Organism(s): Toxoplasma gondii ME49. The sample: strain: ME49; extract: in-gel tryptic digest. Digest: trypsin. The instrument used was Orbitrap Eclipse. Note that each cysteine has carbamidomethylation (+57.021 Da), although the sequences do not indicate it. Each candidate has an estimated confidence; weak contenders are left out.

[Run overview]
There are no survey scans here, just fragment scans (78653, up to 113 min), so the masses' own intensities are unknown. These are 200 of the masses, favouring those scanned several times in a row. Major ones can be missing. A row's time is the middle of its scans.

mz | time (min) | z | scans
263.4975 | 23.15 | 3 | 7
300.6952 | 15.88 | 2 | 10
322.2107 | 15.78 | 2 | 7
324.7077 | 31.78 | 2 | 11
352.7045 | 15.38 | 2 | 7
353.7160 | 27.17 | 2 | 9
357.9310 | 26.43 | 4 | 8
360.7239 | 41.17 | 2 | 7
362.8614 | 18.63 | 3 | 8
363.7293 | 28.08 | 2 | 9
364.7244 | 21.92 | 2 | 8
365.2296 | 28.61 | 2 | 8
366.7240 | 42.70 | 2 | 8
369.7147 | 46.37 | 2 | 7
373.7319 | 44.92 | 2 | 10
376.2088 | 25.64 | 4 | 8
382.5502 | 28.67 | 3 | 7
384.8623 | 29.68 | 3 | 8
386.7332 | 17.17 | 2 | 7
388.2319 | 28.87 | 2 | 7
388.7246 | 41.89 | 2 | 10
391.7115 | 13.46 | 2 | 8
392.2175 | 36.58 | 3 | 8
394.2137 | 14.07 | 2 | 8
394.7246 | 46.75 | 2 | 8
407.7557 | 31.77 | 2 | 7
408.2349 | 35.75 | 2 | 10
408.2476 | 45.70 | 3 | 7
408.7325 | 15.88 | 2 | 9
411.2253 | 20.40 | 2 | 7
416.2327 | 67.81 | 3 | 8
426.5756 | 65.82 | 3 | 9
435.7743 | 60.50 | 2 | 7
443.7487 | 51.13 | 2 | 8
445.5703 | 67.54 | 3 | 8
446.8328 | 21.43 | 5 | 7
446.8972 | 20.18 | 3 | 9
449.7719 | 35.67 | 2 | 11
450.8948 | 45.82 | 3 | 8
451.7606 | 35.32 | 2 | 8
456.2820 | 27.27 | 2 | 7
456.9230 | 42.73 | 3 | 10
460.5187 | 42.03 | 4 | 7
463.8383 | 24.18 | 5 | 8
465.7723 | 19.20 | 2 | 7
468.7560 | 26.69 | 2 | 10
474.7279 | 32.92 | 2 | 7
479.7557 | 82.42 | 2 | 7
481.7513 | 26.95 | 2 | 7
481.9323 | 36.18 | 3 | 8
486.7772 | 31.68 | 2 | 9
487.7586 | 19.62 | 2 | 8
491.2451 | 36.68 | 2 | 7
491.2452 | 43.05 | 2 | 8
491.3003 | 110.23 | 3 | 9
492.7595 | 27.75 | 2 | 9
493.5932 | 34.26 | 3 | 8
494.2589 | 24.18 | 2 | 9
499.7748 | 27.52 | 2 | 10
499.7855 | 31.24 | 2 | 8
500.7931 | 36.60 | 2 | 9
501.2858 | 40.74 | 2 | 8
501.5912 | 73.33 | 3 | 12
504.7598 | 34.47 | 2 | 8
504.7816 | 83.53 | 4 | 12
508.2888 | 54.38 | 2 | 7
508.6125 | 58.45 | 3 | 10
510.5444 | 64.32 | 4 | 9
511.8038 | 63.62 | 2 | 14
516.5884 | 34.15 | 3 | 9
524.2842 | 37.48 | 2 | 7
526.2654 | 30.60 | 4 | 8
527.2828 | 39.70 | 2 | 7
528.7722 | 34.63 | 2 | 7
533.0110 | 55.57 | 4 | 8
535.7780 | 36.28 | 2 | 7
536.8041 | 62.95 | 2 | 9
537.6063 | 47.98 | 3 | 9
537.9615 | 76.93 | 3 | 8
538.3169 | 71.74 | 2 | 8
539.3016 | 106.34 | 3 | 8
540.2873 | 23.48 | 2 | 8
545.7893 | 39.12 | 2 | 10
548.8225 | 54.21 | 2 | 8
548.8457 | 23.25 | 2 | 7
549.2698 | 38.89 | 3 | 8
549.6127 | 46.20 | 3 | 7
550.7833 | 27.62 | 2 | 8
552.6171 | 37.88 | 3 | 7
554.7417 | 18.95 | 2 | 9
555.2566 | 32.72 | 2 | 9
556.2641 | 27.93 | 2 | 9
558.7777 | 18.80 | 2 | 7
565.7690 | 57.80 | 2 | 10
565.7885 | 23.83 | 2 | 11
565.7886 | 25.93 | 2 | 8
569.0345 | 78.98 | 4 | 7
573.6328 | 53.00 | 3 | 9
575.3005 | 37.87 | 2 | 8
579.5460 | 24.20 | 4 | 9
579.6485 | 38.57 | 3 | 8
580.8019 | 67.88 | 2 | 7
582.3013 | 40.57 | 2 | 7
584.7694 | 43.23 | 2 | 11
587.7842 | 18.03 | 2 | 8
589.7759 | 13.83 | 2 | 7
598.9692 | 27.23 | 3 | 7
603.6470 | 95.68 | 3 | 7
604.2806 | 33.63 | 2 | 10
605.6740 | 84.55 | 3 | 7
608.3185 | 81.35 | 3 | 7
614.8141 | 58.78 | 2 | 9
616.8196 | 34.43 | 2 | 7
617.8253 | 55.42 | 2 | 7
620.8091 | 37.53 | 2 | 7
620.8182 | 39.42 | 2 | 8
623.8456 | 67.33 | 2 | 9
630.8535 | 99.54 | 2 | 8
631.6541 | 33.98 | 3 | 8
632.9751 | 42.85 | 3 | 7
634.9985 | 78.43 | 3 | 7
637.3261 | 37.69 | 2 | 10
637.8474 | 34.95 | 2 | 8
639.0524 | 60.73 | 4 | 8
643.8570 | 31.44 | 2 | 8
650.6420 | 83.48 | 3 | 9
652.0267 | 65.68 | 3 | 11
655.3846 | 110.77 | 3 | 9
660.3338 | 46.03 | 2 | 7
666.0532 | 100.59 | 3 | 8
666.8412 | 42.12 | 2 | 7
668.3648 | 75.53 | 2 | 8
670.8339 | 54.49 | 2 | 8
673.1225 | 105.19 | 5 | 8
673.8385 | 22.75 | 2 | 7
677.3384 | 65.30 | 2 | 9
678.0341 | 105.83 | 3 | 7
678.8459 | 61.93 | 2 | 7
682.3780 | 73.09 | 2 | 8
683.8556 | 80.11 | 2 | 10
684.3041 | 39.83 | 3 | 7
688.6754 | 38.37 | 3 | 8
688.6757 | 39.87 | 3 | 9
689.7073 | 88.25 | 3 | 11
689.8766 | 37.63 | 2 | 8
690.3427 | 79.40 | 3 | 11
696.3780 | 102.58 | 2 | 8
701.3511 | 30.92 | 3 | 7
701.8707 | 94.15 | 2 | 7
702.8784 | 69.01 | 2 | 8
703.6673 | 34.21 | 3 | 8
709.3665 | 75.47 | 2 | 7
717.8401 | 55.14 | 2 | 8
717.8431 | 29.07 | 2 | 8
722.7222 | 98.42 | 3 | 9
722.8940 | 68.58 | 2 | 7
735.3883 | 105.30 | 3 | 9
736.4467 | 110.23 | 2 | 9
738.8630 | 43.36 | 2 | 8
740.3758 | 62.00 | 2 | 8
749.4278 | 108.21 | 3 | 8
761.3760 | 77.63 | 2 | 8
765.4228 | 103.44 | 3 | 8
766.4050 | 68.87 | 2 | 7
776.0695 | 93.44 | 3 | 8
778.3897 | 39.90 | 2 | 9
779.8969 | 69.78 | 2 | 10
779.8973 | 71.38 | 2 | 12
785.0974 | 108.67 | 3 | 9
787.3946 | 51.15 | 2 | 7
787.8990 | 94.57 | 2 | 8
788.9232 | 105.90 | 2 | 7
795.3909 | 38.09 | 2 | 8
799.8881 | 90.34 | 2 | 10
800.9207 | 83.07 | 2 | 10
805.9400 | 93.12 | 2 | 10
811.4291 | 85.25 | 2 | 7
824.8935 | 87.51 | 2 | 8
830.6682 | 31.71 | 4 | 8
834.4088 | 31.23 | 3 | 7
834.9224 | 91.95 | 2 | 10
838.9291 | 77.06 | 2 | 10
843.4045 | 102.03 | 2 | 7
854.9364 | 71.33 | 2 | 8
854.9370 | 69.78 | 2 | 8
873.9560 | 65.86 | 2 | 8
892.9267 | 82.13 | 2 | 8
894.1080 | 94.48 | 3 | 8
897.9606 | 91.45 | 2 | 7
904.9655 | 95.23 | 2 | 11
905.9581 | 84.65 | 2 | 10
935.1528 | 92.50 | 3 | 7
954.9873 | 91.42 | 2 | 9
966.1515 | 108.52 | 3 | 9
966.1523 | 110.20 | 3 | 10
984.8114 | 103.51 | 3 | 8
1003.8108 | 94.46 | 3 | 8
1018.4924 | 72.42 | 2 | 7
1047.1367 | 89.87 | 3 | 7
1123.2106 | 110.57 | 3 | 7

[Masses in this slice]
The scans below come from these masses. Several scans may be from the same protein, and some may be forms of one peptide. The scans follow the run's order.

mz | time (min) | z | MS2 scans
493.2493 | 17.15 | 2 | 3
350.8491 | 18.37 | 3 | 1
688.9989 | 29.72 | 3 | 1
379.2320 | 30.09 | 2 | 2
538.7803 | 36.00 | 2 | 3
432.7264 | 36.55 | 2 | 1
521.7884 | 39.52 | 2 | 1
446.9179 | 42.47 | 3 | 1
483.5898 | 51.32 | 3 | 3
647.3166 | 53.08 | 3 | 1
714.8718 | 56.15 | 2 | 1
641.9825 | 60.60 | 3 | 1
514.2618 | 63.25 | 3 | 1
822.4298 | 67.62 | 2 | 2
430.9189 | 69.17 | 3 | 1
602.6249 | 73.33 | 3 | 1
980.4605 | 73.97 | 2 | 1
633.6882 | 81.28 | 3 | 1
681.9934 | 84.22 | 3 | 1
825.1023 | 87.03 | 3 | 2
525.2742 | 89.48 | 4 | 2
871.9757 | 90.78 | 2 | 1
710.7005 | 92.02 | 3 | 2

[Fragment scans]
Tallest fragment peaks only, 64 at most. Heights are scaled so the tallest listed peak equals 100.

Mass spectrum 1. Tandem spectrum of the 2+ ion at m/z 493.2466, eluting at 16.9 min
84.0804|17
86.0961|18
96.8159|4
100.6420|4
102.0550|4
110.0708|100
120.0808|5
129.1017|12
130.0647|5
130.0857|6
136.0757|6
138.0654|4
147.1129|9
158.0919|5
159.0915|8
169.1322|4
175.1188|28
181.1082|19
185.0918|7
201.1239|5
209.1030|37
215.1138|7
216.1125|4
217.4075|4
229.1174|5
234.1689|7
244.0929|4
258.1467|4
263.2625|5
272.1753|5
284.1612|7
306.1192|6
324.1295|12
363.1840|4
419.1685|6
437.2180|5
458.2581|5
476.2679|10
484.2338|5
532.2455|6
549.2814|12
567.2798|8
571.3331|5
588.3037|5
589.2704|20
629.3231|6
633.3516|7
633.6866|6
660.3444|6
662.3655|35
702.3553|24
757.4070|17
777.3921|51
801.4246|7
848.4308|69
Assignments:
imm(L/I) 86.0961
imm(H) 110.0708
y1-NH3 158.0919
y1 175.1188
a2 181.1082
int(DI-CO) 201.1239
b2 209.1030
int(DI) 229.1174
b3-H2O 306.1192
b3 324.1295
y3-NH3 419.1685
b4 437.2180
y4 549.2814
y5 662.3655
y6 777.3921
y7 848.4308
Ranking:
1) HADILTCR (confidence 0.99)
From: AAA family protein (TGME49_211690, S8GHS9)

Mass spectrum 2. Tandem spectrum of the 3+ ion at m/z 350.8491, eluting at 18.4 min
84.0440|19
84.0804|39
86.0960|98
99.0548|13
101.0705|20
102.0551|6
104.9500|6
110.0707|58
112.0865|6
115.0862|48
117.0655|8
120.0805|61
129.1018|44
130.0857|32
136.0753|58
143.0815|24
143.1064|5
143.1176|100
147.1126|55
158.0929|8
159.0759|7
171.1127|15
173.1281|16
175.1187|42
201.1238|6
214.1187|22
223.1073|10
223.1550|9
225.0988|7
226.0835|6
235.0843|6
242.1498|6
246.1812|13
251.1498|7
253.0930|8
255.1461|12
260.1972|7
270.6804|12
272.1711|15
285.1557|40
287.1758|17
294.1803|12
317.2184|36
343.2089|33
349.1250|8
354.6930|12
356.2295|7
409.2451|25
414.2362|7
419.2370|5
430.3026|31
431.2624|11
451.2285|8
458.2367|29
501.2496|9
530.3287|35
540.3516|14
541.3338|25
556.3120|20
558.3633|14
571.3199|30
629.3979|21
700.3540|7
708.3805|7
Assignments:
imm(L/I) 86.0960
imm(H) 110.0707
imm(R-NH3) 112.0865
y1-NH3 158.0929
y1 175.1187
y2-NH3 255.1461
y2 272.1711
y3 343.2089
y6++ 354.6930
y4 458.2367
y5 571.3199
y6 708.3805
Ranking:
1) LNDHLDAPR (confidence 0.99)
From: AAA family protein (TGME49_211690, S8GHS9)

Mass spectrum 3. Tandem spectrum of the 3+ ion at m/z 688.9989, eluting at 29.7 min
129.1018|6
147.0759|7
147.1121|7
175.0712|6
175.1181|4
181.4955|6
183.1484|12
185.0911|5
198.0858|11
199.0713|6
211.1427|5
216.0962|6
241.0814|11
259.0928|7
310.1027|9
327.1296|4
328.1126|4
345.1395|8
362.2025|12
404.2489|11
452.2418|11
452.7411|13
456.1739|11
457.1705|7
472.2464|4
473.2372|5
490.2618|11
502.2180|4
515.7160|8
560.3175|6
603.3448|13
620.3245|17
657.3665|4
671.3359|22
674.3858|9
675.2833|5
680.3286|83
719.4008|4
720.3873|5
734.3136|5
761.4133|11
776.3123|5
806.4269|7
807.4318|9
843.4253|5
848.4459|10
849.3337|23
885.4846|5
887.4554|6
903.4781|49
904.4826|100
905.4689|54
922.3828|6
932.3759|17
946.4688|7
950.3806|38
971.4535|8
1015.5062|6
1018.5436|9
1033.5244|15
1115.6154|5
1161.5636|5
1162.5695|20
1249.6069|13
Assignments:
y1-H2O 129.1018
a2 147.0759
y1 147.1121
b2 175.0712
y3 362.2025
y4-H2O 472.2464
y4-NH3 473.2372
y4 490.2618
y5 603.3448
y6 674.3858
b7 734.3136
y7 761.4133
y8 848.4459
b8 849.3337
y9-H2O 887.4554
y9 905.4689
a9 922.3828
b9-H2O 932.3759
b9 950.3806
y10 1018.5436
y11 1115.6154
Ranking:
1) SSSSNRDDTPLGSSALQNTK (confidence 0.99)
From: AAA family protein (TGME49_211690, S8GHS9)
Likely co-fragmented peptide: QSEEPSVSESGLK (2+, m/z 688.83): b2 216.0962, b3 345.1395, y4 404.2489, y6 620.3245, y8 806.4269, y9 903.4781, y11 1161.5636

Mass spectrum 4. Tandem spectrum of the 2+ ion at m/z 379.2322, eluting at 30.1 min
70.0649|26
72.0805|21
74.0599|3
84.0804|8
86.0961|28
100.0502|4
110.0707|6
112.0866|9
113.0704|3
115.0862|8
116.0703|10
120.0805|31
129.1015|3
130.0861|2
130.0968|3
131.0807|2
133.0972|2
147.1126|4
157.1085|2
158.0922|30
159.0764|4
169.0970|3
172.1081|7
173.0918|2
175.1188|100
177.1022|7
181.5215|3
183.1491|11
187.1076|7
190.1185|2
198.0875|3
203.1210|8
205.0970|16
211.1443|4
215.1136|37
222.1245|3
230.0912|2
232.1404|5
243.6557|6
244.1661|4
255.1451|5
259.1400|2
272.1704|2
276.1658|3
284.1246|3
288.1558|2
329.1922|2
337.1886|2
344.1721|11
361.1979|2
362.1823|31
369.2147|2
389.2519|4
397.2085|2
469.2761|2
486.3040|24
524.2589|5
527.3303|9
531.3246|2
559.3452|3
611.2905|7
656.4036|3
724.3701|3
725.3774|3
Assignments:
imm(P) 70.0649
a1 74.0599
imm(L/I) 86.0961
imm(R-NH3) 112.0866
a2 131.0807
y1-H2O 157.1085
y1-NH3 158.0922
b2 159.0764
y1 175.1188
int(LP-CO) 183.1491
int(LP) 211.1443
y4++ 243.6557
a3 244.1661
y2-NH3 259.1400
y2 276.1658
b4 369.2147
y3 389.2519
y4-NH3 469.2761
y4 486.3040
y6 656.4036
Ranking:
1) TGLPLTR (confidence 0.99)
From: AAA family protein (TGME49_211690, S8GHS9)

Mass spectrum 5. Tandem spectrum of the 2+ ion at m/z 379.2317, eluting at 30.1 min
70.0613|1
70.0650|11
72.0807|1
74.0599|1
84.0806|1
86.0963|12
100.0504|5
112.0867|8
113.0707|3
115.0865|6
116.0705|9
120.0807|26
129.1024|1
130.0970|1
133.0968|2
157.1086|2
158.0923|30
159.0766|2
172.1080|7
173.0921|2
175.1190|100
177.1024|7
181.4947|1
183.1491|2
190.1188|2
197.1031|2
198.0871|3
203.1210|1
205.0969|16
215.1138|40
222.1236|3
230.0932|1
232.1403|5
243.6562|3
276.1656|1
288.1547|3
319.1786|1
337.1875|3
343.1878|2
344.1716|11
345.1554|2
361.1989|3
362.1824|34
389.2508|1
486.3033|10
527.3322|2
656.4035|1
Same precursor as scan 4 and at about the same time. Shared peaks include scan 4's b2, y1, y2, y3, y4, y4++ and y6.
Assignments:
imm(P) 70.0650
a1 74.0599
imm(L/I) 86.0963
imm(R-NH3) 112.0867
y1-H2O 157.1086
y1-NH3 158.0923
b2 159.0766
y1 175.1190
y4++ 243.6562
y2 276.1656
y3 389.2508
y4 486.3033
y6 656.4035
Ranking:
1) TGLPLTR (confidence 0.98)
From: AAA family protein (TGME49_211690, S8GHS9)

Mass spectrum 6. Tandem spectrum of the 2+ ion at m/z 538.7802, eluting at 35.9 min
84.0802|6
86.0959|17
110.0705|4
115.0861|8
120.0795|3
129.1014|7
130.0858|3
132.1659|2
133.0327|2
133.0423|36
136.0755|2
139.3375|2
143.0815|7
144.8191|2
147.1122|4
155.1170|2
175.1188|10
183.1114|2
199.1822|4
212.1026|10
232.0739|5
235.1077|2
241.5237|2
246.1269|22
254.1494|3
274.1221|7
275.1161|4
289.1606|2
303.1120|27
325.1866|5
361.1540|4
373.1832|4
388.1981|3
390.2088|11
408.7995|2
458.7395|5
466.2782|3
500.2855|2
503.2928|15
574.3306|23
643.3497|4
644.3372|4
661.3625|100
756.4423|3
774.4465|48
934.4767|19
Assignments:
imm(L/I) 86.0959
a2 115.0861
imm(C(cam)) 133.0423
b2 143.0815
y1 175.1188
int(AC) 232.0739
int(CL-CO) 246.1269
int(CL) 274.1221
a3 275.1161
y2 289.1606
b3 303.1120
int(CLS) 361.1540
y3-NH3 373.1832
y3 390.2088
y8-H2O++ 458.7395
y4 503.2928
y5 574.3306
y6-H2O 643.3497
y6-NH3 644.3372
y6 661.3625
y7-H2O 756.4423
y7 774.4465
y8 934.4767
Ranking:
1) AACLSALTNR (confidence 0.99)
From: AAA family protein (TGME49_211690, S8GHS9)

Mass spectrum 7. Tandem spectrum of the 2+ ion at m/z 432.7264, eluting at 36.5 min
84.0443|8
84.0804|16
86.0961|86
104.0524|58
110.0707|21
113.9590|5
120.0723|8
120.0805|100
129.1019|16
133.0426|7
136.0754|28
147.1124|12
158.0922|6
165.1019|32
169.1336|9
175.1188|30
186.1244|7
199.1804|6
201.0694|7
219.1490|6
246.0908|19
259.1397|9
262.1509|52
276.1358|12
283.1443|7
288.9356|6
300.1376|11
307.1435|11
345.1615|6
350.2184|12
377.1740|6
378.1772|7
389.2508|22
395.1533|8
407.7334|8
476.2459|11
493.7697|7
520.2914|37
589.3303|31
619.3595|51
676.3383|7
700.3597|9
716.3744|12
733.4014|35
Assignments:
imm(L/I) 86.0961
imm(M) 104.0524
y1-NH3 158.0922
y1 175.1188
b2 246.0908
y2-NH3 259.1397
b3 345.1615
y3 389.2508
y4 520.2914
y5 619.3595
y6-NH3 716.3744
y6 733.4014
Ranking:
1) MNVMLTR (confidence 0.99)
From: AAA family protein (TGME49_211690, S8GHS9)

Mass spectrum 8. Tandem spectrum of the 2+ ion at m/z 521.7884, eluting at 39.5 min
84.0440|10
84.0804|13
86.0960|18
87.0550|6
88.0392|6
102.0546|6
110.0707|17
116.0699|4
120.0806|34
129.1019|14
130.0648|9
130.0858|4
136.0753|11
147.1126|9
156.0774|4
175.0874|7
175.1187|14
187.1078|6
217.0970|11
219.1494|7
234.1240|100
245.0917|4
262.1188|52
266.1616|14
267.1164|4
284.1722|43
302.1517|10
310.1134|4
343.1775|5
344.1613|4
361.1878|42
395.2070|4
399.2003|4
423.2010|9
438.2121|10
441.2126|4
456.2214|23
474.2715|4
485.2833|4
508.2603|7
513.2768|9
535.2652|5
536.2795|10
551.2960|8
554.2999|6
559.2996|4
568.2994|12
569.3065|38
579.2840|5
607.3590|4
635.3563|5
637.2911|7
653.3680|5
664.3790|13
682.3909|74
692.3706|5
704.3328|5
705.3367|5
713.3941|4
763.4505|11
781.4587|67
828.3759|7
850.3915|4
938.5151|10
Assignments:
imm(K-NH3) 84.0804
imm(L/I) 86.0960
a1 87.0550
imm(D) 88.0392
imm(H) 110.0707
imm(F) 120.0806
y1-H2O 129.1019
y1-NH3 130.0858
y1 147.1126
a2 234.1240
b2-NH3 245.0917
b2 262.1188
y2-H2O 266.1616
y2 284.1722
int(GDH) 310.1134
b3-H2O 343.1775
b3-NH3 344.1613
b3 361.1878
y3 399.2003
int(IGDH) 423.2010
y4-H2O 438.2121
y4 456.2214
b4 474.2715
parent-NH3++ 513.2768
y5-H2O 551.2960
y5 569.3065
y6-H2O 664.3790
y6 682.3909
y7-H2O 763.4505
y7 781.4587
Ranking:
1) NFVLIGDHK (confidence 0.99)
From: AAA family protein (TGME49_211690, S8GHS9)

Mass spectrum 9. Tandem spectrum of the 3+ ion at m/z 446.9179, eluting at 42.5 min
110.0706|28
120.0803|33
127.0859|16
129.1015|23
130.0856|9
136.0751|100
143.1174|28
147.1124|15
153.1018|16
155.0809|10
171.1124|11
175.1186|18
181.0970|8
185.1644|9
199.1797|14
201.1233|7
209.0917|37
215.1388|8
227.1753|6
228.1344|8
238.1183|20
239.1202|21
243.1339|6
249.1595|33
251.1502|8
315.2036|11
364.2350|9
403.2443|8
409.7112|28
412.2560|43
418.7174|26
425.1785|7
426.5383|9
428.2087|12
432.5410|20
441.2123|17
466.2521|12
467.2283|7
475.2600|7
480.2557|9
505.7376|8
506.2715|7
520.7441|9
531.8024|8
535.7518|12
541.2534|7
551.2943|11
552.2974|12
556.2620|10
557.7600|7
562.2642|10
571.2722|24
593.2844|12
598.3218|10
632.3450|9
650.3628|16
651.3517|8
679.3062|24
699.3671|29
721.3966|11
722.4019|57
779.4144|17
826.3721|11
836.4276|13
Assignments:
imm(H) 110.0706
y1-H2O 129.1015
y1-NH3 130.0856
imm(Y) 136.0751
y1 147.1124
y2-NH3 201.1233
a2 249.1595
y3 315.2036
int(LLH) 364.2350
y8-H2O++ 409.7112
y4 412.2560
y8++ 418.7174
int(HTGE) 425.1785
y9-H2O++ 466.2521
y9++ 475.2600
y10++ 531.8024
b10-H2O++ 552.2974
y6 598.3218
y7 699.3671
y8 836.4276
Ranking:
1) YLLLHTGEPPAK (confidence 0.99)
From: AAA family protein (TGME49_211690, S8GHS9)

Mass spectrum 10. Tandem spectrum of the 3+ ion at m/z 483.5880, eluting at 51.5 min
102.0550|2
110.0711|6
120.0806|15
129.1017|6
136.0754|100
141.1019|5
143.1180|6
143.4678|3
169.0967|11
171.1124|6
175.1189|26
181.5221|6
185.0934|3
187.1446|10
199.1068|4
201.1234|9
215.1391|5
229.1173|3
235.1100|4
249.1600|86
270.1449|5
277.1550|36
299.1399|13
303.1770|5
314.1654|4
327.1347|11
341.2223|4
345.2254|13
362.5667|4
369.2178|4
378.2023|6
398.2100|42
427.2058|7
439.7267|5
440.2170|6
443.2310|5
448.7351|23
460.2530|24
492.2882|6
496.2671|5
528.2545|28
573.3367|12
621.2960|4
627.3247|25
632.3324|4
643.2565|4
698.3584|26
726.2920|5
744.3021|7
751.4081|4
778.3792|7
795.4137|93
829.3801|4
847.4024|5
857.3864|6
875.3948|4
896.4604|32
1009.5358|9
Assignments:
imm(H) 110.0711
imm(Y) 136.0754
int(PA-CO) 141.1019
int(AV-CO) 143.1180
int(PA) 169.0967
int(AV) 171.1124
y1 175.1189
int(LT-CO) 187.1446
int(TP) 199.1068
int(VT) 201.1234
int(LT) 215.1391
a2 249.1600
int(TPA) 270.1449
b2 277.1550
int(YY-CO) 299.1399
y5++ 314.1654
int(YY) 327.1347
int(YLT) 378.2023
y7++ 398.2100
y3 427.2058
y8-H2O++ 439.7267
b3 440.2170
y8++ 448.7351
y9-H2O++ 496.2671
y4 528.2545
int(PAVTHD) 621.2960
y5 627.3247
y6 698.3584
b6 751.4081
y7-NH3 778.3792
y7 795.4137
y8 896.4604
y9 1009.5358
Ranking:
1) LYYLTPAVTHDR (confidence 0.99)
From: AAA family protein (TGME49_211690, S8GHS9)

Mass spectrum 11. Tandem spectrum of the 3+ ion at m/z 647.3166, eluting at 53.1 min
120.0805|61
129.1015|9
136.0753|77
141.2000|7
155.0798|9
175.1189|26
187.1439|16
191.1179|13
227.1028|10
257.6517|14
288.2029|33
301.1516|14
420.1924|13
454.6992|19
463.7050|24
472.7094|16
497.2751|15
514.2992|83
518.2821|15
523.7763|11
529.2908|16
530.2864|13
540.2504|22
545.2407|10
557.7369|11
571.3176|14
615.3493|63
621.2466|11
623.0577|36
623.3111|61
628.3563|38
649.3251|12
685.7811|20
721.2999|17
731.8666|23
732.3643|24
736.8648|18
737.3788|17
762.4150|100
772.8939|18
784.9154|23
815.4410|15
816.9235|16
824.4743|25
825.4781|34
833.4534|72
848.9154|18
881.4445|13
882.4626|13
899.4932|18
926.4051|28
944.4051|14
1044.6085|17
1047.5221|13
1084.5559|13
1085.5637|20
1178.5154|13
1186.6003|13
Assignments:
imm(F) 120.0805
imm(Y) 136.0753
y1 175.1189
int(PE) 227.1028
y4++ 257.6517
y2 288.2029
b8-H2O++ 420.1924
b9-H2O++ 463.7050
b9++ 472.7094
y4-NH3 497.2751
y4 514.2992
b10-H2O++ 545.2407
y5 615.3493
int(PISHST) 623.3111
y6 762.4150
y7-H2O 815.4410
y7 833.4534
b9-H2O 926.4051
b9 944.4051
b11 1178.5154
Ranking:
1) M[+15.9949]PISHSTSSYAFTPEIR (confidence 0.90)
From: AAA family protein (TGME49_211690, S8GHS9)

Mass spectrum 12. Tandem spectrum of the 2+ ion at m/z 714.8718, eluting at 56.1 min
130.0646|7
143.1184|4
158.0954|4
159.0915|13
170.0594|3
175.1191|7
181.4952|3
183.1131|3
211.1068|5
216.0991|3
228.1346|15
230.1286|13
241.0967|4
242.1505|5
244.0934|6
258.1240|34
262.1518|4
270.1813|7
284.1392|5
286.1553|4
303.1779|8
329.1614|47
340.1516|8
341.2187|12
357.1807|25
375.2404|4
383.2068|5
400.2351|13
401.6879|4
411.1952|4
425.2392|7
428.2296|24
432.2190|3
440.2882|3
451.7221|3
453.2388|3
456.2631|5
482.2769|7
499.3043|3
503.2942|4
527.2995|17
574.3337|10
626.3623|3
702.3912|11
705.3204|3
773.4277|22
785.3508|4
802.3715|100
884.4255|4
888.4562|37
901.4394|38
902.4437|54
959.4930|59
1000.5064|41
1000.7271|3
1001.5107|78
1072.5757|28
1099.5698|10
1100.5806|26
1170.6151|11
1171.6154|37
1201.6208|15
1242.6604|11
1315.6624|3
Assignments:
y1-NH3 158.0954
y1 175.1191
b2-NH3 211.1068
b2 228.1346
y2 262.1518
b3-NH3 340.1516
b3 357.1807
y3 375.2404
b4-NH3 453.2388
y4 503.2942
y5 574.3337
y6 702.3912
y7 773.4277
y8 888.4562
y9 959.4930
y10 1072.5757
y11 1201.6208
y12 1315.6624
Ranking:
1) LNELADAQAQLSR (confidence 0.90)
From: AAA family protein (TGME49_211690, S8GHS9)

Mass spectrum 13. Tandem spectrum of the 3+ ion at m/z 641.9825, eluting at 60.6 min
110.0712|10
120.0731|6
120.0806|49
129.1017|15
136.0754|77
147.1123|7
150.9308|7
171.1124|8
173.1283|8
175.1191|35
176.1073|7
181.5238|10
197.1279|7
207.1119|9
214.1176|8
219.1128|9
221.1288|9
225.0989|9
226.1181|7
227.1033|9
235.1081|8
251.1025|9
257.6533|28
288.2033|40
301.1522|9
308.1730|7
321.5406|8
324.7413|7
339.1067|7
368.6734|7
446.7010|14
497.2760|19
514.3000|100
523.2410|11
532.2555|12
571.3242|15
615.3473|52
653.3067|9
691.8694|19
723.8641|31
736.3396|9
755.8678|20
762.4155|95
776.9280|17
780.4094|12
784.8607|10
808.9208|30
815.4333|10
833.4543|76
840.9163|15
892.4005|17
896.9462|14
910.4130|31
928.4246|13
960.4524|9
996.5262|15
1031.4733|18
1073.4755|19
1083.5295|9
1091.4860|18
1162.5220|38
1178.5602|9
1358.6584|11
Compared with scan 11, the neutral mass is about 16.00 Da lighter. The peaks in common include that scan's y1, y2, y4, y4++, y5, y6 and y7. Moved by the same mass: that scan's b11 to 1162.5220.
Assignments:
imm(H) 110.0712
imm(F) 120.0806
imm(Y) 136.0754
y1 175.1191
int(YA-CO) 207.1119
int(AF) 219.1128
int(SH) 225.0989
int(PE) 227.1033
int(YA) 235.1081
int(SY) 251.1025
y4++ 257.6533
y2 288.2033
y5++ 308.1730
b7-H2O++ 368.6734
y4-NH3 497.2760
y4 514.3000
y5 615.3473
b6 653.3067
b7-H2O 736.3396
y6 762.4155
y7-H2O 815.4333
y7 833.4543
y16++ 896.9462
b9-H2O 910.4130
b9 928.4246
y8 996.5262
b10-H2O 1073.4755
b10 1091.4860
b11 1162.5220
y12 1358.6584
Ranking:
1) MPISHSTSSYAFTPEIR (confidence 0.99)
From: AAA family protein (TGME49_211690, S8GHS9)

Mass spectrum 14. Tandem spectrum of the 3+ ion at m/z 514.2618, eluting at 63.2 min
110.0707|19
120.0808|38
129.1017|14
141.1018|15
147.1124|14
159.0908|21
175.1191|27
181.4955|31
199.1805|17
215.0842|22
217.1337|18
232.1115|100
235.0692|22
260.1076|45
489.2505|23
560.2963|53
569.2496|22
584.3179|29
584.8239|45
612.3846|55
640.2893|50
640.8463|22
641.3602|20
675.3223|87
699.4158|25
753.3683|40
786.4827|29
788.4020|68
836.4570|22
Assignments:
imm(H) 110.0707
imm(W) 159.0908
y1 175.1191
y3 489.2505
y4 560.2963
b5 569.2496
b6 640.2893
y5 675.3223
b7 753.3683
y6 788.4020
Ranking:
1) THVACAIIDAWQR (confidence 0.99)
From: AAA family protein (TGME49_211690, S8GHS9)

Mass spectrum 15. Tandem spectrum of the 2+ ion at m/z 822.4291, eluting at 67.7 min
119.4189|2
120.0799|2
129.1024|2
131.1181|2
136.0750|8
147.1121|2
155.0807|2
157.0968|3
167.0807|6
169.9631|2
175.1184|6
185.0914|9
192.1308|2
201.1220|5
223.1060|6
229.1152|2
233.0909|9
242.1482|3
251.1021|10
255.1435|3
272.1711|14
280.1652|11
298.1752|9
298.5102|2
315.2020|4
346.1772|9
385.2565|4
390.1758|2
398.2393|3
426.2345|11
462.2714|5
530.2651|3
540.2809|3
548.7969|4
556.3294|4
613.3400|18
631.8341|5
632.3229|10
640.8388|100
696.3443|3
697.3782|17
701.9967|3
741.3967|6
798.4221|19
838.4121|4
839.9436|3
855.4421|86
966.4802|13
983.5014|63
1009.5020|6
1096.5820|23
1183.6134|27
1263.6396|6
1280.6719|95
Assignments:
imm(Y) 136.0750
int(PS-CO) 157.0968
int(PS-H2O) 167.0807
y1 175.1184
int(PS) 185.0914
int(SL) 201.1220
a2 223.1060
b2-H2O 233.0909
int(LQ) 242.1482
b2 251.1021
y2-NH3 255.1435
y2 272.1711
int(SLP-H2O) 280.1652
int(SLP) 298.1752
b3-H2O 346.1772
y3 385.2565
int(PSLQ) 426.2345
b5-H2O 530.2651
y11-NH3++ 540.2809
y11++ 548.7969
y6 613.3400
y13-H2O++ 631.8341
y13-NH3++ 632.3229
y13++ 640.8388
y14++ 697.3782
y7 741.3967
y8 798.4221
y9-NH3 838.4121
y9 855.4421
y10-NH3 966.4802
y10 983.5014
y11 1096.5820
y12 1183.6134
y13-NH3 1263.6396
y13 1280.6719
Ranking:
1) YSLPSLQGGQGGNLPR (confidence 0.99)
From: AAA family protein (TGME49_211690, S8GHS9)

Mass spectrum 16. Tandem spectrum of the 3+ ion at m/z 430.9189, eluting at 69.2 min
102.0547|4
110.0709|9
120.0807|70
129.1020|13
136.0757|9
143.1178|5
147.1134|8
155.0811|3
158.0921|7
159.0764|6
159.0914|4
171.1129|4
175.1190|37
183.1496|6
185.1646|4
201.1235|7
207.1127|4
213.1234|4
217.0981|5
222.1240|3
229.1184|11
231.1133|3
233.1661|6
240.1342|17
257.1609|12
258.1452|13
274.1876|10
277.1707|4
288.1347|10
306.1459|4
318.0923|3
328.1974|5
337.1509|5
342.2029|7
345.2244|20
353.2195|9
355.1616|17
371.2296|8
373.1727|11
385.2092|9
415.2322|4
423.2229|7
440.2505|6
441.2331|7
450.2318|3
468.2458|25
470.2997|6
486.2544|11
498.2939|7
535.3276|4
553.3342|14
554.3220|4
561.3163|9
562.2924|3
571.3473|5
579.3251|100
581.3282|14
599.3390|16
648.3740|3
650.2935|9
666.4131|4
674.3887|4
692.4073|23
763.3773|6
Assignments:
a1 102.0547
imm(F) 120.0807
int(AV-CO) 143.1178
y1-NH3 158.0921
int(SA) 159.0764
int(AV) 171.1129
y1 175.1190
int(DL-CO) 201.1235
int(DL) 229.1184
b2-H2O 240.1342
y2-NH3 257.1609
b2 258.1452
y2 274.1876
int(FSA-H2O) 288.1347
int(FSA) 306.1459
y3-NH3 328.1974
int(DLI) 342.2029
y3 345.2244
b3-H2O 355.1616
b3 373.1727
y4-NH3 415.2322
b4-H2O 468.2458
int(KDLI) 470.2997
b4 486.2544
y5-H2O 561.3163
a5 571.3473
y5 579.3251
b5-H2O 581.3282
b5 599.3390
y6 692.4073
Ranking:
1) EKDLIIFSAVR (confidence 0.99)
From: AAA family protein (TGME49_211690, S8GHS9)

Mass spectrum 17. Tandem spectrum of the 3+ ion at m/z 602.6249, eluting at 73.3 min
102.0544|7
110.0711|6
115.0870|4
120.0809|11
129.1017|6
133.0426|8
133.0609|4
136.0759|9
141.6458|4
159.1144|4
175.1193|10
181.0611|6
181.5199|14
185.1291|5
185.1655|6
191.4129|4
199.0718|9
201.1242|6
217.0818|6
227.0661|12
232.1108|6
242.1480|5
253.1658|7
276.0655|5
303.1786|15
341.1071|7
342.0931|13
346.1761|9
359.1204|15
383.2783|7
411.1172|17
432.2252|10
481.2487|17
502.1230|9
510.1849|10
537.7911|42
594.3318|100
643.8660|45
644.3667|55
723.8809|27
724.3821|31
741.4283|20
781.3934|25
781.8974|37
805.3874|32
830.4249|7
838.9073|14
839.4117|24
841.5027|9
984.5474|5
Assignments:
a1 102.0544
imm(F) 120.0809
imm(C(cam)) 133.0426
y1 175.1193
a2 217.0818
b2-H2O 227.0661
int(DC) 276.0655
y2 303.1786
b3-H2O 342.0931
int(LLR) 383.2783
y3 432.2252
y7++ 481.2487
b4-H2O 502.1230
y8++ 537.7911
y9++ 594.3318
y10++ 643.8660
y10++ M+1 644.3667
y11++ 723.8809
y11++ M+1 724.3821
y12++ 781.3934
y12++ M+1 781.8974
y6 805.3874
y13++ 838.9073
y13++ M+1 839.4117
Ranking:
1) EDDCVLLRPFEEQR (confidence 0.90)
From: AAA family protein (TGME49_211690, S8GHS9)

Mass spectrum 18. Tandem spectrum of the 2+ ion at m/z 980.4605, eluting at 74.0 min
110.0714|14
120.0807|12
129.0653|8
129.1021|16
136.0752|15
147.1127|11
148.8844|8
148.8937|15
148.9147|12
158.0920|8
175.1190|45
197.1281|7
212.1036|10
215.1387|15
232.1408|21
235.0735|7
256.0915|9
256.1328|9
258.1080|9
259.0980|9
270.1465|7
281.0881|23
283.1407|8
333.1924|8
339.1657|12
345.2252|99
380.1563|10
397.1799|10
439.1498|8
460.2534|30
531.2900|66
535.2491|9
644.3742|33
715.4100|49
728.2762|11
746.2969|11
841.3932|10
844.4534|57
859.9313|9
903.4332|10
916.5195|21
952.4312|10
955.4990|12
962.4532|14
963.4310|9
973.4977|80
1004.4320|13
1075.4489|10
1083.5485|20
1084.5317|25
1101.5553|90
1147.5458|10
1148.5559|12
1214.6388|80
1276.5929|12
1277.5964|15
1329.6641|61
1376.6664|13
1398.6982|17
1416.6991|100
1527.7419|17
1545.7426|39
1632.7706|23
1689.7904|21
Assignments:
a2 129.1021
y1-NH3 158.0920
y1 175.1190
y2 232.1408
int(QE) 258.1080
y3 345.2252
b5-H2O 397.1799
y4 460.2534
y5 531.2900
y6 644.3742
y7 715.4100
b8 746.2969
y8 844.4534
y9 973.4977
y10-H2O 1083.5485
y10-NH3 1084.5317
y10 1101.5553
y11 1214.6388
y12 1329.6641
y13-H2O 1398.6982
y13 1416.6991
y14-H2O 1527.7419
y14 1545.7426
y15 1632.7706
y16 1689.7904
Ranking:
1) VGNGSESDLQEEAIADLGR (confidence 0.90)
From: AAA family protein (TGME49_211690, S8GHS9)

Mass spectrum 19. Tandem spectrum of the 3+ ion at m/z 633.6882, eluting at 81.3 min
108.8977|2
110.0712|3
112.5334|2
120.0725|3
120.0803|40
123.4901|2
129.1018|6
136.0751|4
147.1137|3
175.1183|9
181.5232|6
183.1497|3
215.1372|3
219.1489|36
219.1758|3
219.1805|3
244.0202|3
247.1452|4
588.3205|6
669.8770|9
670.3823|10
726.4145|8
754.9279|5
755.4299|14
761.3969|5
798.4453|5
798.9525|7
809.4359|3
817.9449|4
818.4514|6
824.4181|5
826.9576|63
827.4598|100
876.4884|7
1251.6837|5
Assignments:
imm(F) 120.0803
y1 175.1183
a2 219.1489
b2 247.1452
y4 588.3205
y11++ 669.8770
y11++ M+1 670.3823
y12++ 726.4145
y13++ 754.9279
y14++ 798.4453
y14++ M+1 798.9525
y15-H2O++ 817.9449
y15-NH3++ 818.4514
y15++ 826.9576
y15++ M+1 827.4598
y16++ 876.4884
Ranking:
1) FVGSGIAPIQLLDEQRR (confidence 0.99)
From: AAA family protein (TGME49_211690, S8GHS9)

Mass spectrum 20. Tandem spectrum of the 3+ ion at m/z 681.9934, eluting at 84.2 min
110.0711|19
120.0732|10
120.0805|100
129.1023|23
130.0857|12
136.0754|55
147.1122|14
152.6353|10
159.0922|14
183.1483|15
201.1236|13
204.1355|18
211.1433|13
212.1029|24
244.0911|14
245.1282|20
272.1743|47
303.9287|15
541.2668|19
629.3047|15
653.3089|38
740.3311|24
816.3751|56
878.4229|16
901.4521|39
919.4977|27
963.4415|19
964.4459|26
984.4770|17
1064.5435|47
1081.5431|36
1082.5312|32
Assignments:
imm(H) 110.0711
imm(F) 120.0805
y1-H2O 129.1023
y1-NH3 130.0857
imm(Y) 136.0754
y1 147.1122
int(SI) 201.1236
y2 204.1355
int(PN) 212.1029
int(FP) 245.1282
y9++ 541.2668
y5 629.3047
b6 653.3089
y6-NH3 740.3311
b7 816.3751
b8 963.4415
y8 984.4770
y9 1081.5431
Ranking:
1) M[+15.9949]HPSIAYFPNLQFYDGK (confidence 0.90)
From: AAA family protein (TGME49_211690, S8GHS9)

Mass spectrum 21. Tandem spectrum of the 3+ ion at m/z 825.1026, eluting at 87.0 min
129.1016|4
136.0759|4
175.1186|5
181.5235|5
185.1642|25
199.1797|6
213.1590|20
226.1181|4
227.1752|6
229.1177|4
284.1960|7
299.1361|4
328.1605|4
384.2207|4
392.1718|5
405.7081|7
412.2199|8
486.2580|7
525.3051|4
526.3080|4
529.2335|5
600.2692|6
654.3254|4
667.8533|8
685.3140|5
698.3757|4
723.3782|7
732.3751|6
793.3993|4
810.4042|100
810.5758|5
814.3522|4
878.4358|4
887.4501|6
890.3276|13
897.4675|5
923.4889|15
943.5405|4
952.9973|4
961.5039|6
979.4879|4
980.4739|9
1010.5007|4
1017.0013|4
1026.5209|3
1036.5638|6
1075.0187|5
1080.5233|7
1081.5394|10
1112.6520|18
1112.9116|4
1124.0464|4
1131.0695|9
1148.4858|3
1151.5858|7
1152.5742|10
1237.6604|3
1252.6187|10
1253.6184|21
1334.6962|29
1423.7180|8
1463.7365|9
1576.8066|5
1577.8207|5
Assignments:
y1 175.1186
a2 185.1642
int(II-CO) 199.1797
b2 213.1590
int(II) 227.1752
int(ID) 229.1177
int(PSN) 299.1361
int(GAQA) 328.1605
y3 392.1718
y7++ 405.7081
int(PSNL) 412.2199
int(PSNLI) 525.3051
y4 529.2335
y5 600.2692
y12++ 667.8533
b7 698.3757
y13-H2O++ 723.3782
y13++ 732.3751
y7 810.4042
b9 897.4675
y8 923.4889
y19++ 1017.0013
y9 1036.5638
y21++ 1131.0695
y11 1237.6604
y12 1334.6962
y13 1463.7365
y14 1576.8066
y14 M+1 1577.8207
Ranking:
1) VIIDEGAQAIEPSNLIPLAHGCR (confidence 0.99)
From: AAA family protein (TGME49_211690, S8GHS9)

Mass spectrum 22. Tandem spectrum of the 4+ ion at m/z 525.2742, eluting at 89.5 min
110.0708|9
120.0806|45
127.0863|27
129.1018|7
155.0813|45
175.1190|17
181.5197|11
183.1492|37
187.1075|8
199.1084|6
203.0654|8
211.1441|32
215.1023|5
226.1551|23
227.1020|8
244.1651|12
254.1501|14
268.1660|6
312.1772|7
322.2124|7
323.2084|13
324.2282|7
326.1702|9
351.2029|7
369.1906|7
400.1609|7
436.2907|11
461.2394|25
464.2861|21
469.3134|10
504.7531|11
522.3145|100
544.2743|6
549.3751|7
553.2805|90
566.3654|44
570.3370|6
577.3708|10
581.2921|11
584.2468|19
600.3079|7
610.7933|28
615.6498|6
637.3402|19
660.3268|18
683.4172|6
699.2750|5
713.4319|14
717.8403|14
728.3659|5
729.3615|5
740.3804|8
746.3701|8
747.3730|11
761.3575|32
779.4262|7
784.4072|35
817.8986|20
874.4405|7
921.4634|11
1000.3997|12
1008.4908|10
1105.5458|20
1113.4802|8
Assignments:
imm(H) 110.0708
imm(F) 120.0806
a2 127.0863
b2 155.0813
y1 175.1190
int(PL-CO) 183.1492
int(DV-CO) 187.1075
int(SD) 203.0654
int(PL) 211.1441
int(DV) 215.1023
a3 226.1551
b3 254.1501
y2 312.1772
a4 323.2084
int(PLL) 324.2282
int(DPL) 326.1702
b4 351.2029
y9+++ 369.1906
int(HFD) 400.1609
a5 436.2907
y7++ 461.2394
b5 464.2861
y8++ 504.7531
y4 522.3145
y9-H2O++ 544.2743
a6 549.3751
y9++ 553.2805
b6 577.3708
int(PSHFD) 584.2468
y10++ 610.7933
y16+++ 615.6498
y5 637.3402
y11++ 660.3268
y12++ 717.8403
y13++ 761.3575
b8 779.4262
y6 784.4072
y14++ 817.8986
y15++ 874.4405
y7 921.4634
y8 1008.4908
y9 1105.5458
Ranking:
1) GPVPLLSDVDPSHFDPLHR (confidence 0.98)
From: AAA family protein (TGME49_211690, S8GHS9)

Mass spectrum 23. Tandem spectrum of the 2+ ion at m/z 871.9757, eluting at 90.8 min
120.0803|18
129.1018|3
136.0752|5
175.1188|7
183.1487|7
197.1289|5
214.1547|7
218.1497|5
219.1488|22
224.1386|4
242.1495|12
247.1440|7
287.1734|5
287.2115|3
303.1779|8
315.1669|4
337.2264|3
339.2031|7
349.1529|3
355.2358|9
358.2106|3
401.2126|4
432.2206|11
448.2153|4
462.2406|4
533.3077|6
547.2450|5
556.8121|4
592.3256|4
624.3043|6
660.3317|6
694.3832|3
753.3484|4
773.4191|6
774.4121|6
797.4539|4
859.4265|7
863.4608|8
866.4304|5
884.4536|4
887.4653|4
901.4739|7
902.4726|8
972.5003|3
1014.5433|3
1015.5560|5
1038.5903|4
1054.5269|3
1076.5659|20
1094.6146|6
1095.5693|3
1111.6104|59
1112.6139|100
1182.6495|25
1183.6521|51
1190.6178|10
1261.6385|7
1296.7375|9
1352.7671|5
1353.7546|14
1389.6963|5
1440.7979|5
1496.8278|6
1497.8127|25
Relative to scan 19, this peptide measures about 156.11 Da lighter. Recurring here: that scan's b2 and y1. Shifted by that mass: scan 19's y4 to 432.2206 (y3 here).
Assignments:
imm(F) 120.0803
y1 175.1188
a2 219.1488
int(GIA) 242.1495
b2 247.1440
y2 303.1779
int(GSGI) 315.1669
int(PIQ) 339.2031
int(IQL) 355.2358
y3 432.2206
b5 448.2153
y4 547.2450
y5 660.3317
y6 773.4191
parent-NH3++ 863.4608
y7-NH3 884.4536
y7 901.4739
y9 1111.6104
y10 1182.6495
y12 1352.7671
Ranking:
1) FVGSGIAPIQLLDEQR (confidence 0.99)
From: AAA family protein (TGME49_211690, S8GHS9)

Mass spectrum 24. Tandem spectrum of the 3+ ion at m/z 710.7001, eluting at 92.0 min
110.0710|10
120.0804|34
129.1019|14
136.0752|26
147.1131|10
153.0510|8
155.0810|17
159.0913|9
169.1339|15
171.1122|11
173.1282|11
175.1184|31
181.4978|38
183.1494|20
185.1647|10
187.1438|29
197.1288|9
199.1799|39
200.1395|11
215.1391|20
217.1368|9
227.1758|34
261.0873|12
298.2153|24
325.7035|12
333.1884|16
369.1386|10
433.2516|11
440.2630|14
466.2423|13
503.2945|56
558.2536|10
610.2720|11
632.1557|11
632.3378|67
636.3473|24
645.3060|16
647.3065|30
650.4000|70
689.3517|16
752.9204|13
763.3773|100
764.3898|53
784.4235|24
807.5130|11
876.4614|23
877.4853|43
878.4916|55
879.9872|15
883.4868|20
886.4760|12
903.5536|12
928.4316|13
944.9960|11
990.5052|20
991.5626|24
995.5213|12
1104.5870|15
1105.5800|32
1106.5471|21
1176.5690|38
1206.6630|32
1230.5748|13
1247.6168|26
Assignments:
y1 175.1184
a2 199.1799
b2 227.1758
b3 298.2153
y3 333.1884
y5 503.2945
y6 632.3378
y7 763.3773
b8 784.4235
y8 876.4614
b9 883.4868
y9 990.5052
y11 1176.5690
y12-NH3 1230.5748
y12 1247.6168
Ranking:
1) ILAVADSNVAADNLMEGLSAR (confidence 0.99)
From: AAA family protein (TGME49_211690, S8GHS9)

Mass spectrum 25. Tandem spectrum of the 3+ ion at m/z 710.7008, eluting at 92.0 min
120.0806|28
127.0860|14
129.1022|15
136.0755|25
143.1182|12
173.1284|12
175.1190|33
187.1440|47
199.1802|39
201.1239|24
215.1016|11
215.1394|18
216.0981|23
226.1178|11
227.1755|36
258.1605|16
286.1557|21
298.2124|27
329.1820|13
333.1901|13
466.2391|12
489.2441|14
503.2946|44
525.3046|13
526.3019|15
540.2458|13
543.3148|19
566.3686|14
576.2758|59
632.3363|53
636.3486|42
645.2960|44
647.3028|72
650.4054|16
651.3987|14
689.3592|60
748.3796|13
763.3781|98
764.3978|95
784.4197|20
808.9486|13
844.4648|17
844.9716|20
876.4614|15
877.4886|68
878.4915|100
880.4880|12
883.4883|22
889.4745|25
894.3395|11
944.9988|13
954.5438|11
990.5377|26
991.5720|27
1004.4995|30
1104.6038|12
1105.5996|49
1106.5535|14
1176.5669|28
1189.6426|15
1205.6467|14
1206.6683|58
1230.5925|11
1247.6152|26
The same precursor as scan 24 and at about the same time. Shared peaks include scan 24's y1, y3, y5, y6, y7, y8, y11 and y12.
Assignments:
y1 175.1190
a2 199.1802
b2 227.1755
b3 298.2124
int(GLSA) 329.1820
y3 333.1901
y5 503.2946
y6 632.3363
y7 763.3781
b8 784.4197
y8 876.4614
b9 883.4883
y11 1176.5669
y12 1247.6152
Ranking:
1) ILAVADSNVAADNLMEGLSAR (confidence 0.99)
From: AAA family protein (TGME49_211690, S8GHS9)
Likely co-fragmented peptide: TLTNLLQGLYGAR (2+, m/z 710.40): b2 215.1394, y4 466.2391, b5 543.3148, y6 636.3486, y8 877.4886

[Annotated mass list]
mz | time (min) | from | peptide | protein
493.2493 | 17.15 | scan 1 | HADILTCR | AAA family protein (S8GHS9)
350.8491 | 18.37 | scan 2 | LNDHLDAPR | AAA family protein (S8GHS9)
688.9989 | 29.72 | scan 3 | SSSSNRDDTPLGSSALQNTK | AAA family protein (S8GHS9)
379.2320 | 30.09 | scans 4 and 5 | TGLPLTR | AAA family protein (S8GHS9)
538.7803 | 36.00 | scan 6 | AACLSALTNR | AAA family protein (S8GHS9)
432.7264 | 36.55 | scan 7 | MNVMLTR | AAA family protein (S8GHS9)
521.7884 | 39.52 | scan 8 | NFVLIGDHK | AAA family protein (S8GHS9)
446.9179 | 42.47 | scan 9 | YLLLHTGEPPAK | AAA family protein (S8GHS9)
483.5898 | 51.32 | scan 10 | LYYLTPAVTHDR | AAA family protein (S8GHS9)
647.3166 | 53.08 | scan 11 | M[+15.9949]PISHSTSSYAFTPEIR | AAA family protein (S8GHS9)
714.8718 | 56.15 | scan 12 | LNELADAQAQLSR | AAA family protein (S8GHS9)
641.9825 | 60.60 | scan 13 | MPISHSTSSYAFTPEIR | AAA family protein (S8GHS9)
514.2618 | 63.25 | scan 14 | THVACAIIDAWQR | AAA family protein (S8GHS9)
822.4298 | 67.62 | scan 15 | YSLPSLQGGQGGNLPR | AAA family protein (S8GHS9)
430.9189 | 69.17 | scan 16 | EKDLIIFSAVR | AAA family protein (S8GHS9)
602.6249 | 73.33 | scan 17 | EDDCVLLRPFEEQR | AAA family protein (S8GHS9)
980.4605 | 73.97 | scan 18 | VGNGSESDLQEEAIADLGR | AAA family protein (S8GHS9)
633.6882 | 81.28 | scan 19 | FVGSGIAPIQLLDEQRR | AAA family protein (S8GHS9)
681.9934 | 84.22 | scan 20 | M[+15.9949]HPSIAYFPNLQFYDGK | AAA family protein (S8GHS9)
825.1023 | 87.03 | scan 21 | VIIDEGAQAIEPSNLIPLAHGCR | AAA family protein (S8GHS9)
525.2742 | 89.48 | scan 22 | GPVPLLSDVDPSHFDPLHR | AAA family protein (S8GHS9)
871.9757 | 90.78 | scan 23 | FVGSGIAPIQLLDEQR | AAA family protein (S8GHS9)
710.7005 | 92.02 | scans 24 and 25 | ILAVADSNVAADNLMEGLSAR | AAA family protein (S8GHS9)

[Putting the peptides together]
- Scans 1, 2, 3, 4, 5, 6, 7, 8, 9, 10, 11, 12, 13, 14, 15, 16, 17, 18, 19, 20, 21, 22, 23, 24 and 25: 22 peptides of AAA family protein (TGME49_211690, S8GHS9). These scans cover residues 782-795, 833-840, 844-855, 868-896, 902-953, 1006-1012, 1016-1025, 1038-1050, 1057-1077, 1084-1102, 1156-1187, 1211-1244, 1359-1369, 1385-1391 and 1431-1455 of its 1538 residues.